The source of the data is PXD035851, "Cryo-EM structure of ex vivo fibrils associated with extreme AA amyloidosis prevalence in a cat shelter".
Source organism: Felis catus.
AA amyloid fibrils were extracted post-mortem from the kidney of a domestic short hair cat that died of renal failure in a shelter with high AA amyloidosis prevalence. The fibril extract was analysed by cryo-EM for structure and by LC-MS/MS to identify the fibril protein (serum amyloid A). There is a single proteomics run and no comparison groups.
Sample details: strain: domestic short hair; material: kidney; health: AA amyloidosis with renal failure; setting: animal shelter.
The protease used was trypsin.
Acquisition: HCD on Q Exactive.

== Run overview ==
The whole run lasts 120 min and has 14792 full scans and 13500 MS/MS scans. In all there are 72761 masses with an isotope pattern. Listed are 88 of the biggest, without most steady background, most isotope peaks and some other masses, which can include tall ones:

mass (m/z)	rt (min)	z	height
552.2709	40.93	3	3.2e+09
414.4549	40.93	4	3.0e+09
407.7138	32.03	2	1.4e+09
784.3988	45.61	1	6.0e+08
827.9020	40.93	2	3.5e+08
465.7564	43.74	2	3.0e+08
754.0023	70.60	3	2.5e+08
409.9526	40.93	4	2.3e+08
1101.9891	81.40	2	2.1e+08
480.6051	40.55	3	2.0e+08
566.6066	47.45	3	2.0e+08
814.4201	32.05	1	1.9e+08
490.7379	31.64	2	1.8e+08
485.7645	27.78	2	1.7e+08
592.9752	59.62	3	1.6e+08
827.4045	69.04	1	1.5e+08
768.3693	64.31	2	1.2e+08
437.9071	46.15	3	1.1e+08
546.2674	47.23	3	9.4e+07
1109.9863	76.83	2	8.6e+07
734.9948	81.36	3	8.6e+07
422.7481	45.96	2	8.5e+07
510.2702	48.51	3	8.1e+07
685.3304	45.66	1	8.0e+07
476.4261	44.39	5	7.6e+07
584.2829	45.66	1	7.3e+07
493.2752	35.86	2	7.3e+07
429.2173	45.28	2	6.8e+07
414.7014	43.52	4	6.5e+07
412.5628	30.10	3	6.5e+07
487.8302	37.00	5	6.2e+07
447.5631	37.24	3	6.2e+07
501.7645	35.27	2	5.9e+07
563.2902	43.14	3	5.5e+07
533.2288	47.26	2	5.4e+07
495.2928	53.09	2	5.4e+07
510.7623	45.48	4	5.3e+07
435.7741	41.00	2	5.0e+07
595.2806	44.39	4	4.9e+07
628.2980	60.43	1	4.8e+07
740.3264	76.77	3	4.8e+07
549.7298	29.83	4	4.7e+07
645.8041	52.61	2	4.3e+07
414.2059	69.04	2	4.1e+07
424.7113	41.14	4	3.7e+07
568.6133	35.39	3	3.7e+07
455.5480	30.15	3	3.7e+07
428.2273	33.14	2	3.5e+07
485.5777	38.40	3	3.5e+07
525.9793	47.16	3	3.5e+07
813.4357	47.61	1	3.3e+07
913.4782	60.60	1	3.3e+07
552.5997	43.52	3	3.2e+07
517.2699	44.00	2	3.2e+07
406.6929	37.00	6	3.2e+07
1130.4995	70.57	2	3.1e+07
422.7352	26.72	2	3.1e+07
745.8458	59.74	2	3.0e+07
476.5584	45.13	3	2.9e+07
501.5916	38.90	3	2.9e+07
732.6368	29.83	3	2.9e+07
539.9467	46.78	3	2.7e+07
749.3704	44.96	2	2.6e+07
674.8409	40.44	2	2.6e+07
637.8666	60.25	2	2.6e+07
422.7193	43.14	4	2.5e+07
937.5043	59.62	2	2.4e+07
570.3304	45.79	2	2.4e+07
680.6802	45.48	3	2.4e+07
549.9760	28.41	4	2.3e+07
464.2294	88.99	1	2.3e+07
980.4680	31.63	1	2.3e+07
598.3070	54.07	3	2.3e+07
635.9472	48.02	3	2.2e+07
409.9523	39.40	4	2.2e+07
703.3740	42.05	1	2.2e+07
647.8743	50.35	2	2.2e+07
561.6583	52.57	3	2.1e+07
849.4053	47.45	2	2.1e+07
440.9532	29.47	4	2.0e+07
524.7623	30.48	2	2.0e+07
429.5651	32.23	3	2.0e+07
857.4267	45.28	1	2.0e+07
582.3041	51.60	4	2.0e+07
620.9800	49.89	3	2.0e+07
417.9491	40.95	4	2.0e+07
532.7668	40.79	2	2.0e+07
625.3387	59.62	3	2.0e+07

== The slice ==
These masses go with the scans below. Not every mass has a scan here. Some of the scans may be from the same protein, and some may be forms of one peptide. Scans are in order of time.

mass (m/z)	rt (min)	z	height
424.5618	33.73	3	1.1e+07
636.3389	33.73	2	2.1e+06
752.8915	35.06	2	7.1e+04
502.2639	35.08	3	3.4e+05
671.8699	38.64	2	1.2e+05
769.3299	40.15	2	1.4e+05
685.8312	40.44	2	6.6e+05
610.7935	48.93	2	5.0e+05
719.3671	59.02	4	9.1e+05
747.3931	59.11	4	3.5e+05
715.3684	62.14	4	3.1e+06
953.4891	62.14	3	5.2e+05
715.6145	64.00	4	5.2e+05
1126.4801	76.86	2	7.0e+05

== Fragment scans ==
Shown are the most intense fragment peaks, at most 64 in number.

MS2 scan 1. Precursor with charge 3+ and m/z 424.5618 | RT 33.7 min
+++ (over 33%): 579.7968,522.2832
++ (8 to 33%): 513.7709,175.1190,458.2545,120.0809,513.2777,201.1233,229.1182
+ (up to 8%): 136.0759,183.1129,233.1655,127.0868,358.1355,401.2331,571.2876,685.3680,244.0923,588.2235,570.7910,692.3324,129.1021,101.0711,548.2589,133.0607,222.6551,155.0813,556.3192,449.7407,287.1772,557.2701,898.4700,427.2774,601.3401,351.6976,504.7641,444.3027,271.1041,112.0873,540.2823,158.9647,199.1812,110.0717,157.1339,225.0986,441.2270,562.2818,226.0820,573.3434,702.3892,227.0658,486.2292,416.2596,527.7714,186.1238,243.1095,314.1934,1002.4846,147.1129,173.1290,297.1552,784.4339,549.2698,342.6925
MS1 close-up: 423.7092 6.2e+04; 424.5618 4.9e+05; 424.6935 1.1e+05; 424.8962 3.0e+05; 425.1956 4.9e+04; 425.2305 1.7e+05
Peak labels: {"175.1190": "y1", "444.3027": "y3", "222.6551": "y3++", "573.3434": "y4", "287.1772": "y4++", "702.3892": "y5", "351.6976": "y5++", "401.2331": "y6++", "458.2545": "y7++", "522.2832": "y8++", "579.7968": "y9++", "229.1182": "b2", "314.1934": "y2-NH3", "427.2774": "y3-NH3", "556.3192": "y4-NH3", "685.3680": "y5-NH3", "342.6925": "y5-H2O++", "784.4339": "y6-NH3", "898.4700": "y7-NH3", "449.7407": "y7-NH3++", "513.2777": "y8-H2O++", "513.7709": "y8-NH3++", "570.7910": "y9-H2O++", "571.2876": "y9-NH3++", "540.2823": "b9-H2O++", "201.1233": "a2", "243.1095": "int QN", "244.0923": "int DQ", "358.1355": "int DQN", "101.0711": "imm(Q)", "112.0873": "imm(R-NH3)"}
Matches:
#1 IDQNVEELRR, 99%

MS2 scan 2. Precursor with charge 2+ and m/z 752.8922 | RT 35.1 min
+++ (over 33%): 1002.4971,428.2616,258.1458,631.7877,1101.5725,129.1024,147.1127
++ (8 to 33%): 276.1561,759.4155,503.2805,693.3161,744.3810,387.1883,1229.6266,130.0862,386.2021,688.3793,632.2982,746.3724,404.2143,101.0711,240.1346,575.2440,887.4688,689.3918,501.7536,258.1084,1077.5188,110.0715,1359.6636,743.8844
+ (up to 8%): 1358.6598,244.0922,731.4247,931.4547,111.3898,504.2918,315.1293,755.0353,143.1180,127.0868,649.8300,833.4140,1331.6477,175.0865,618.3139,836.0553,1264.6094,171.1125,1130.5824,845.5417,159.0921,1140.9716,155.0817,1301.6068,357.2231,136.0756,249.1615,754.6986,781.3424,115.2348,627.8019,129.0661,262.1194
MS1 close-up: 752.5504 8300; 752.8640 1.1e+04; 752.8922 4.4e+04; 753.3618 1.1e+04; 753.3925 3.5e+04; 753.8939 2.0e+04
Peak labels: {"147.1127": "y1", "276.1561": "y2", "404.2143": "y3", "503.2805": "y4", "618.3139": "y5", "746.3724": "y6", "1077.5188": "y9", "357.2231": "b3", "428.2616": "b4", "688.3793": "b6", "759.4155": "b7", "887.4688": "b8", "1002.4971": "b9", "501.7536": "b9++", "1101.5725": "b10", "1229.6266": "b11", "1358.6598": "b12", "129.1024": "y1-H2O", "130.0862": "y1-NH3", "258.1458": "y2-H2O", "386.2021": "y3-H2O", "387.1883": "y3-NH3", "1331.6477": "y12-NH3", "731.4247": "a7", "743.8844": "precursor-H2O++", "744.3810": "precursor-NH3++", "244.0922": "int QD", "258.1084": "int QE", "315.1293": "int AQD", "575.2440": "int PYAQD", "101.0711": "imm(Q)", "136.0756": "imm(Y)", "1359.6636": "b12 isotope"}
Matches:
#1 RSLAPYAQDVQEK, 99%

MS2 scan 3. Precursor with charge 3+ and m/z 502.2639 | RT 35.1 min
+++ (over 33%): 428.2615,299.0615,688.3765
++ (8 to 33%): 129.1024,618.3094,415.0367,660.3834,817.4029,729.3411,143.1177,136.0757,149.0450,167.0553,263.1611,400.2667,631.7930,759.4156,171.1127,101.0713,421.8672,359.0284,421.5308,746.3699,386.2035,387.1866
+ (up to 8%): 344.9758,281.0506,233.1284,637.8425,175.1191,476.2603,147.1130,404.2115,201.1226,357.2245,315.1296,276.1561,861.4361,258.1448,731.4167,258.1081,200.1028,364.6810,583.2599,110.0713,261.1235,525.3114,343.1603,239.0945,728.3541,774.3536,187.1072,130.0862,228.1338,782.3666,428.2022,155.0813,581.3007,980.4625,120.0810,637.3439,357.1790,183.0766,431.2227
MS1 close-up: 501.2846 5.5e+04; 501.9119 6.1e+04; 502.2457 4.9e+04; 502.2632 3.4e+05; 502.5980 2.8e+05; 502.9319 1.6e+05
The same neutral mass as scan 2, in a different charge state and at about the same time. The peaks in common include scan 2's b4, b6, b7, y1, y2, y3, y5 and y6.
Peak labels: {"147.1130": "y1", "276.1561": "y2", "404.2115": "y3", "618.3094": "y5", "746.3699": "y6", "817.4029": "y7", "980.4625": "y8", "357.2245": "b3", "428.2615": "b4", "525.3114": "b5", "263.1611": "b5++", "688.3765": "b6", "759.4156": "b7", "129.1024": "y1-H2O", "130.0862": "y1-NH3", "258.1448": "y2-H2O", "386.2035": "y3-H2O", "387.1866": "y3-NH3", "728.3541": "y6-H2O", "729.3411": "y6-NH3", "364.6810": "y6-H2O++", "400.2667": "a4", "660.3834": "a6", "731.4167": "a7", "200.1028": "int AQ", "201.1226": "int SL", "228.1338": "int VQ", "233.1284": "int PY-CO", "258.1081": "int QE", "261.1235": "int PY", "315.1296": "int AQD", "343.1603": "int QDV", "357.1790": "int VQE", "101.0713": "imm(Q)", "136.0757": "imm(Y)"}
Matches:
#1 RSLAPYAQDVQEK, 99%

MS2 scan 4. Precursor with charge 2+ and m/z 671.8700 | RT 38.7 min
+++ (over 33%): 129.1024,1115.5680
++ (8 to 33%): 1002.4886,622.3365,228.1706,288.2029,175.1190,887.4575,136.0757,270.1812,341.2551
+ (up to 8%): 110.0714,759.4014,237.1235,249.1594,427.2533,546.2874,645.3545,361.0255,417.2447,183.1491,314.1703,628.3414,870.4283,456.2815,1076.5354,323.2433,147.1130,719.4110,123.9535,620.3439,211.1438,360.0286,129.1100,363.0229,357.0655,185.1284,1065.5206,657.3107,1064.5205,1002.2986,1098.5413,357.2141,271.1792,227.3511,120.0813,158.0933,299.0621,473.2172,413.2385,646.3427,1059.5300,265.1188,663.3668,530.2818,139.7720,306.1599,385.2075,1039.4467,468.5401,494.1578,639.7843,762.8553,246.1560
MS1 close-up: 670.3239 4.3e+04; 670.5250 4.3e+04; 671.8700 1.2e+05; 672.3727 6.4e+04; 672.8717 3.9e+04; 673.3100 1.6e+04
Peak labels: {"175.1190": "y1", "288.2029": "y2", "417.2447": "y3", "546.2874": "y4", "645.3545": "y5", "759.4014": "y6", "887.4575": "y7", "1002.4886": "y8", "1115.5680": "y9", "622.3365": "y10++", "228.1706": "b2", "341.2551": "b3", "456.2815": "b4", "158.0933": "y1-NH3", "271.1792": "y2-NH3", "870.4283": "y7-NH3", "1098.5413": "y9-NH3", "211.1438": "b2-NH3", "323.2433": "b3-H2O", "357.2141": "int KID"}
Matches:
#1 VKIDQNVEELR, 99%

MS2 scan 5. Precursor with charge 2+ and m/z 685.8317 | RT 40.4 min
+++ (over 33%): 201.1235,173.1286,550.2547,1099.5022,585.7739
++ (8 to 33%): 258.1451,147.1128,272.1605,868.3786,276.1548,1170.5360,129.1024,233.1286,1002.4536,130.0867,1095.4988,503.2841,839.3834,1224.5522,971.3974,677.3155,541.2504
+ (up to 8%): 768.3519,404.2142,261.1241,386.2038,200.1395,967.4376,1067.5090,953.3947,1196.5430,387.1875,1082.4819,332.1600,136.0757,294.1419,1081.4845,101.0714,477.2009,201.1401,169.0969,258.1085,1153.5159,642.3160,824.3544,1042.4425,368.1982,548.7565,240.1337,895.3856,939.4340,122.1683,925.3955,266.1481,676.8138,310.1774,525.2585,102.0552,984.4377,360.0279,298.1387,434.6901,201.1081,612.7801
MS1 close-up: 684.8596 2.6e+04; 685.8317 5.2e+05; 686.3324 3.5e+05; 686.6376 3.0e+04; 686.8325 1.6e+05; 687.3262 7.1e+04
Against scan 2, this peptide measures about 134.12 Da lighter. Shared peaks include that scan's y1, y2, y3 and y4. Shifted by that mass: that scan's b9 to 868.3786 (b8 here), b11 to 1095.4988 (b10 here), b12 to 1224.5522 (b11 here).
Peak labels: {"147.1128": "y1", "276.1548": "y2", "404.2142": "y3", "503.2841": "y4", "768.3519": "y6", "839.3834": "y7", "1002.4536": "y8", "1099.5022": "y9", "550.2547": "y9++", "1170.5360": "y10", "585.7739": "y10++", "642.3160": "y11++", "201.1235": "b2", "272.1605": "b3", "868.3786": "b8", "1095.4988": "b10", "1224.5522": "b11", "129.1024": "y1-H2O", "130.0867": "y1-NH3", "258.1451": "y2-H2O", "386.2038": "y3-H2O", "387.1875": "y3-NH3", "984.4377": "y8-H2O", "1081.4845": "y9-H2O", "1082.4819": "y9-NH3", "541.2504": "y9-H2O++", "1153.5159": "y10-NH3", "173.1286": "a2", "1067.5090": "a10", "677.3155": "precursor-NH3++", "169.0969": "int AP", "233.1286": "int PY-CO", "258.1085": "int QE", "261.1241": "int PY", "332.1600": "int APY", "101.0714": "imm(Q)", "102.0552": "imm(E)", "136.0757": "imm(Y)"}
Matches:
#1 SLAPYAQDVQEK and a sodium ion in place of a proton (+21.982 Da), position not fixed by the fragments, 90%

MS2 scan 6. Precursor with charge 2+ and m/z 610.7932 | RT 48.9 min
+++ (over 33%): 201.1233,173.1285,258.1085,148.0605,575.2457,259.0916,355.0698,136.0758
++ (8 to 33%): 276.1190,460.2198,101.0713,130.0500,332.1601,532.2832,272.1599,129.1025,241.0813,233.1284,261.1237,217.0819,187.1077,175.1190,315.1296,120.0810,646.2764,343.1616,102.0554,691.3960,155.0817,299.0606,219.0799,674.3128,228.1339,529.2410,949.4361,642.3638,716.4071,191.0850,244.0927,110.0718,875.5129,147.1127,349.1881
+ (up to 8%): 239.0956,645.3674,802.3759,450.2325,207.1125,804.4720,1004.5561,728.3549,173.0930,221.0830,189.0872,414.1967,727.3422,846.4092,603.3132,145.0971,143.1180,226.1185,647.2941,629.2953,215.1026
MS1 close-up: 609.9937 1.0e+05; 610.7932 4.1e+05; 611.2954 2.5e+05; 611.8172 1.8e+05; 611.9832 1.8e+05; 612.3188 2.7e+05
Peak labels: {"148.0605": "y1", "276.1190": "y2", "201.1233": "b2", "272.1599": "b3", "603.3132": "b6", "130.0500": "y1-H2O", "258.1085": "y2-H2O", "259.0916": "y2-NH3", "173.1285": "a2", "187.1077": "int DV-CO", "215.1026": "int DV", "228.1339": "int VQ", "233.1284": "int PY-CO", "244.0927": "int QD", "261.1237": "int PY", "315.1296": "int AQD", "332.1601": "int APY", "343.1616": "int QDV", "414.1967": "int AQDV", "460.2198": "int PYAQ", "575.2457": "int PYAQD", "674.3128": "int PYAQDV", "101.0713": "imm(Q)", "102.0554": "imm(E)", "136.0758": "imm(Y)"}
Matches:
#1 SLAPYAQDVQE, 99%

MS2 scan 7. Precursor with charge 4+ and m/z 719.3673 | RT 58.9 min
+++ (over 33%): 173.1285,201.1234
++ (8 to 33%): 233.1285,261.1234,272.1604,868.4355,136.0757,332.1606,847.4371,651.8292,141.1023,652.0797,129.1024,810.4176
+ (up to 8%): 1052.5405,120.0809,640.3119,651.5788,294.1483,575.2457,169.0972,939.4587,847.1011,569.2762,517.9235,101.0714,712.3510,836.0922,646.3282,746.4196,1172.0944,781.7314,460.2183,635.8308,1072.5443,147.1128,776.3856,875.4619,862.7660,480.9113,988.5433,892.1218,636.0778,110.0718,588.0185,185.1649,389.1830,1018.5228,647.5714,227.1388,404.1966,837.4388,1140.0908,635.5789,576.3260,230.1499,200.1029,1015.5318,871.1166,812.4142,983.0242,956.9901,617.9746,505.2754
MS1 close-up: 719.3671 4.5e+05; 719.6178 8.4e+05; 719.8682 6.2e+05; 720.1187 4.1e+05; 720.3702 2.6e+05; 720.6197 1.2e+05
Relative to scan 5, the neutral mass is about 1503.79 Da heavier. The peaks in common include that scan's b2, b3 and y1.
Peak labels: {"147.1128": "y1", "294.1483": "y2", "569.2762": "y4", "640.3119": "y5", "810.4176": "y7", "939.4587": "y8", "1052.5405": "y9", "1072.5443": "y18++", "1172.0944": "y20++", "781.7314": "y20+++", "836.0922": "y21+++", "868.4355": "y22+++", "651.5788": "y22++++", "892.1218": "y23+++", "201.1234": "b2", "272.1604": "b3", "129.1024": "y1-H2O", "230.1499": "y2-CH4SO", "404.1966": "y3-H2O", "505.2754": "y4-CH4SO", "746.4196": "y7-CH4SO", "875.4619": "y8-CH4SO", "988.5433": "y9-CH4SO", "956.9901": "y16-NH3++", "1140.0908": "y20-CH4SO++", "173.1285": "a2", "141.1023": "int AP-CO", "169.0972": "int AP", "200.1029": "int AQ", "233.1285": "int PY-CO", "261.1234": "int PY", "332.1606": "int APY", "460.2183": "int PYAQ", "575.2457": "int PYAQD", "101.0714": "imm(Q)", "110.0718": "imm(H)", "120.0809": "imm(F)", "136.0757": "imm(Y)", "651.8292": "y22++++ isotope", "652.0797": "y22++++ 2nd isotope"}
Matches:
#1 SLAPYAQDVQEKLNHQLEGLAFQM[Oxidation]K, 99%

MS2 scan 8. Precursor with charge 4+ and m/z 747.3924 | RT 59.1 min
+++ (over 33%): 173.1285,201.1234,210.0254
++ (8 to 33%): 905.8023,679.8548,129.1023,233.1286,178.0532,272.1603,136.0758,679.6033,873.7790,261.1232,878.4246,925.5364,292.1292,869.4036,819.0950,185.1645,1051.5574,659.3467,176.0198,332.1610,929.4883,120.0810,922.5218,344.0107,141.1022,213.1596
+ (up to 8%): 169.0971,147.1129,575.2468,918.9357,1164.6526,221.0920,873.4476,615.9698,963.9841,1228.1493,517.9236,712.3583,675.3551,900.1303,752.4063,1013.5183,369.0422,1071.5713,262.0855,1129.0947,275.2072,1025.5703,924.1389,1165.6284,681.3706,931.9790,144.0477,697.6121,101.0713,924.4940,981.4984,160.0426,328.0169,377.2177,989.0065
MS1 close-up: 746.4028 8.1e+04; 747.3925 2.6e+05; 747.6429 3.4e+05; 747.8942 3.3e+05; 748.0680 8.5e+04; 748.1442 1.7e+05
Compared with scan 7, the neutral mass is about 112.10 Da heavier. Shared peaks include that scan's b2, b3 and y1. Shifted by that mass: that scan's y4 to 681.3706 (y5 here), y5 to 752.4063 (y6 here), y7 to 922.5218 (y8 here), y8 to 1051.5574 (y9 here), y9 to 1164.6526 (y10 here).
Peak labels: {"147.1129": "y1", "275.2072": "y2", "681.3706": "y5", "752.4063": "y6", "922.5218": "y8", "1051.5574": "y9", "1164.6526": "y10", "1228.1493": "y21++", "819.0950": "y21+++", "873.4476": "y22+++", "905.8023": "y23+++", "679.6033": "y23++++", "929.4883": "y24+++", "201.1234": "b2", "272.1603": "b3", "129.1023": "y1-H2O", "173.1285": "a2", "141.1022": "int AP-CO", "169.0971": "int AP", "233.1286": "int PY-CO", "261.1232": "int PY", "332.1610": "int APY", "575.2468": "int PYAQD", "101.0713": "imm(Q)", "120.0810": "imm(F)", "136.0758": "imm(Y)", "679.8548": "y23++++ isotope", "873.7790": "y22+++ isotope"}
Matches:
#1 SLAPYAQDVQEKLNHQLEGLAFQMKK, 90%

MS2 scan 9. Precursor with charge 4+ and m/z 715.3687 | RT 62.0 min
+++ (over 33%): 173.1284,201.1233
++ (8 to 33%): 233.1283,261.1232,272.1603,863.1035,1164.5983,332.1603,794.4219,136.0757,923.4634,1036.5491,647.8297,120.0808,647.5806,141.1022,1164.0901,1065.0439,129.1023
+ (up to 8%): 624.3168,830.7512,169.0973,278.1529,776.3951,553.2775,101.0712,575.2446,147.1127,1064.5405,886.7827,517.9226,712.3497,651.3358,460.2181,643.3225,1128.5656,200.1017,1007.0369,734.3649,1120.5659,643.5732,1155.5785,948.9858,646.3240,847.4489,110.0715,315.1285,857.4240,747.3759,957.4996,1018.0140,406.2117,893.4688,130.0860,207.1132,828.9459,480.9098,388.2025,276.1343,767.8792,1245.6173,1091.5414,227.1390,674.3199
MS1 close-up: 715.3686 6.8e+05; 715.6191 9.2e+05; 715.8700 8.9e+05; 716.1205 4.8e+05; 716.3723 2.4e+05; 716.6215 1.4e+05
Against scan 7, the neutral mass is about 15.99 Da lighter. Shared peaks include scan 7's b2, b3 and y1. Shifted by that mass: scan 7's y2 to 278.1529, y4 to 553.2775, y5 to 624.3168, y7 to 794.4219, y8 to 923.4634.
Peak labels: {"147.1127": "y1", "278.1529": "y2", "406.2117": "y3", "553.2775": "y4", "624.3168": "y5", "794.4219": "y7", "923.4634": "y8", "1036.5491": "y9", "1164.5983": "y10", "651.3358": "y11++", "828.9459": "y14++", "893.4688": "y15++", "957.4996": "y16++", "1007.0369": "y17++", "1064.5405": "y18++", "1128.5656": "y19++", "1164.0901": "y20++", "776.3951": "y20+++", "1245.6173": "y21++", "830.7512": "y21+++", "863.1035": "y22+++", "647.5806": "y22++++", "886.7827": "y23+++", "201.1233": "b2", "272.1603": "b3", "129.1023": "y1-H2O", "130.0860": "y1-NH3", "261.1232": "y2-NH3", "388.2025": "y3-H2O", "948.9858": "y16-NH3++", "1155.5785": "y20-NH3++", "173.1284": "a2", "141.1022": "int AP-CO", "169.0973": "int AP", "200.1017": "int AQ", "276.1343": "int FQ", "315.1285": "int AQD", "332.1603": "int APY", "460.2181": "int PYAQ", "575.2446": "int PYAQD", "101.0712": "imm(Q)", "110.0715": "imm(H)", "120.0808": "imm(F)", "136.0757": "imm(Y)", "647.8297": "y22++++ isotope", "1065.0439": "y18++ isotope"}
Matches:
#1 SLAPYAQDVQEKLNHQLEGLAFQMK, 99%

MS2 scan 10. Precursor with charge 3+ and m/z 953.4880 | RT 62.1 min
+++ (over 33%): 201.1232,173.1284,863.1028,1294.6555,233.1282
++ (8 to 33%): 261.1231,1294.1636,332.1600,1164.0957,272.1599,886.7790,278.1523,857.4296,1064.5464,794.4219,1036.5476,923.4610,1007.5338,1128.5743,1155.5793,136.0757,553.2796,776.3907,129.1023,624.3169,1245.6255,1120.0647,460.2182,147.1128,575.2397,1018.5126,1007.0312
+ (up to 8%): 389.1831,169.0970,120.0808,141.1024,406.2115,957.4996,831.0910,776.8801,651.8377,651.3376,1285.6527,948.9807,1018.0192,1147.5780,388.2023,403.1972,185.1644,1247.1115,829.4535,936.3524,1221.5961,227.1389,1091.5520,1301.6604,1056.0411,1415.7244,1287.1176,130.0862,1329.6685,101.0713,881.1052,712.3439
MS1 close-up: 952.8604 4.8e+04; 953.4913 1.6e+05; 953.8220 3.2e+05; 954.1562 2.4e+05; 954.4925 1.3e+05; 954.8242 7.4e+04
The same neutral mass as scan 9, at another charge and at about the same time. Recurring here: that scan's y16++, y17++, y18++, y19++, y20++, y21++, y22+++ and y23+++.
Peak labels: {"147.1128": "y1", "278.1523": "y2", "406.2115": "y3", "553.2796": "y4", "624.3169": "y5", "794.4219": "y7", "923.4610": "y8", "1036.5476": "y9", "1301.6604": "y11", "651.3376": "y11++", "957.4996": "y16++", "1007.0312": "y17++", "1064.5464": "y18++", "1128.5743": "y19++", "1164.0957": "y20++", "1245.6255": "y21++", "863.1028": "y22+++", "1329.6685": "y23++", "886.7790": "y23+++", "201.1232": "b2", "272.1599": "b3", "129.1023": "y1-H2O", "130.0862": "y1-NH3", "261.1231": "y2-NH3", "388.2023": "y3-H2O", "389.1831": "y3-NH3", "1147.5780": "y10-NH3", "948.9807": "y16-NH3++", "1056.0411": "y18-NH3++", "1120.0647": "y19-NH3++", "1155.5793": "y20-NH3++", "173.1284": "a2", "141.1024": "int AP-CO", "169.0970": "int AP", "332.1600": "int APY", "403.1972": "int APYA", "460.2182": "int PYAQ", "101.0713": "imm(Q)", "120.0808": "imm(F)", "136.0757": "imm(Y)", "651.8377": "y11++ isotope", "1007.5338": "y17++ isotope"}
Matches:
#1 SLAPYAQDVQEKLNHQLEGLAFQMK, 99%

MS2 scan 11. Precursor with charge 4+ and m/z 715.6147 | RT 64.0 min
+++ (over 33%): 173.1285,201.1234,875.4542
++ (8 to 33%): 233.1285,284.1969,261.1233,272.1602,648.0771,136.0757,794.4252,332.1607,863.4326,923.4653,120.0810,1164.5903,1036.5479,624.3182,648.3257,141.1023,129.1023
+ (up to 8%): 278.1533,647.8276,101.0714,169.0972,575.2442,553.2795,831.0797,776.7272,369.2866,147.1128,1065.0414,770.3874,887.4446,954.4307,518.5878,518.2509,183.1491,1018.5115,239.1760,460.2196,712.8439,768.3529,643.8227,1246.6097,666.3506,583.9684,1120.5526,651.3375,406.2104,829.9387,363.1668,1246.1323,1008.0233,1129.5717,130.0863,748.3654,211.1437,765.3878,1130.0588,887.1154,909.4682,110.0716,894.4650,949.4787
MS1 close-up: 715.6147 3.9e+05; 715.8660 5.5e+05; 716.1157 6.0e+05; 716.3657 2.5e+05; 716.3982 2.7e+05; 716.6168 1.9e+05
Compared with scan 9, this peptide measures about 0.98 Da heavier. Shared peaks include scan 9's y2, y3, y4, y5, y7, y8, y9 and y11++. Moved by the same mass, divided by the ion's charge: that scan's y18++ to 1065.0414, y20+++ to 776.7272, y21+++ to 831.0797, y22+++ to 863.4326, y22++++ to 647.8276.
Peak labels: {"147.1128": "y1", "278.1533": "y2", "406.2104": "y3", "553.2795": "y4", "624.3182": "y5", "794.4252": "y7", "923.4653": "y8", "1036.5479": "y9", "651.3375": "y11++", "765.3878": "y13++", "1065.0414": "y18++", "776.7272": "y20+++", "831.0797": "y21+++", "863.4326": "y22+++", "647.8276": "y22++++", "887.1154": "y23+++", "201.1234": "b2", "272.1602": "b3", "129.1023": "y1-H2O", "130.0863": "y1-NH3", "261.1233": "y2-NH3", "949.4787": "y16-NH3++", "1120.5526": "y19-NH3++", "173.1285": "a2", "141.1023": "int AP-CO", "169.0972": "int AP", "332.1607": "int APY", "363.1668": "int YAQ", "460.2196": "int PYAQ", "575.2442": "int PYAQD", "101.0714": "imm(Q)", "110.0716": "imm(H)", "120.0810": "imm(F)", "136.0757": "imm(Y)", "648.0771": "y22++++ isotope", "648.3257": "y22++++ 2nd isotope", "887.4446": "y23+++ isotope"}
Matches:
#1 SLAPYAQDVQEKLN[Deamidated]HQLEGLAFQMK, 80%
#2 SLAPYAQDVQEKLNHQ[Deamidated]LEGLAFQMK, 5%
#3 SLAPYAQDVQ[Deamidated]EKLNHQLEGLAFQMK, 5%
These differ only in where the modification sits.

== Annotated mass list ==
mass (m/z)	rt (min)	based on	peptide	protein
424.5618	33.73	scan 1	IDQNVEELRR	APOA4
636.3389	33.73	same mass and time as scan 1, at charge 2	IDQNVEELRR	APOA4
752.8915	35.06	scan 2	RSLAPYAQDVQEK	APOA4
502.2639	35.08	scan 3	RSLAPYAQDVQEK	APOA4
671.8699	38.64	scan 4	VKIDQNVEELR	APOA4
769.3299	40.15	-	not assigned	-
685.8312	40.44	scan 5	SLAPYAQDVQEK, carrying a sodium ion in place of a proton (+21.982 Da) at an undetermined site	APOA4
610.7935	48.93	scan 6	SLAPYAQDVQE	APOA4
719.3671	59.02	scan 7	SLAPYAQDVQEKLNHQLEGLAFQM[Oxidation]K	APOA4
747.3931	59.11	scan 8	SLAPYAQDVQEKLNHQLEGLAFQMKK	APOA4
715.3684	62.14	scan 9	SLAPYAQDVQEKLNHQLEGLAFQMK	APOA4
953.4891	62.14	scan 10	SLAPYAQDVQEKLNHQLEGLAFQMK	APOA4
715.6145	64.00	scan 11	SLAPYAQDVQEKLN[Deamidated]HQLEGLAFQMK (site uncertain)	APOA4
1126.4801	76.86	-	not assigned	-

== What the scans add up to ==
- Scans 1, 2, 3, 4, 5, 6, 7, 8, 9, 10 and 11: 7 peptides of Apolipoprotein A-IV (APOA4, M3W955). These scans cover residues 210-247 of its 382 residues.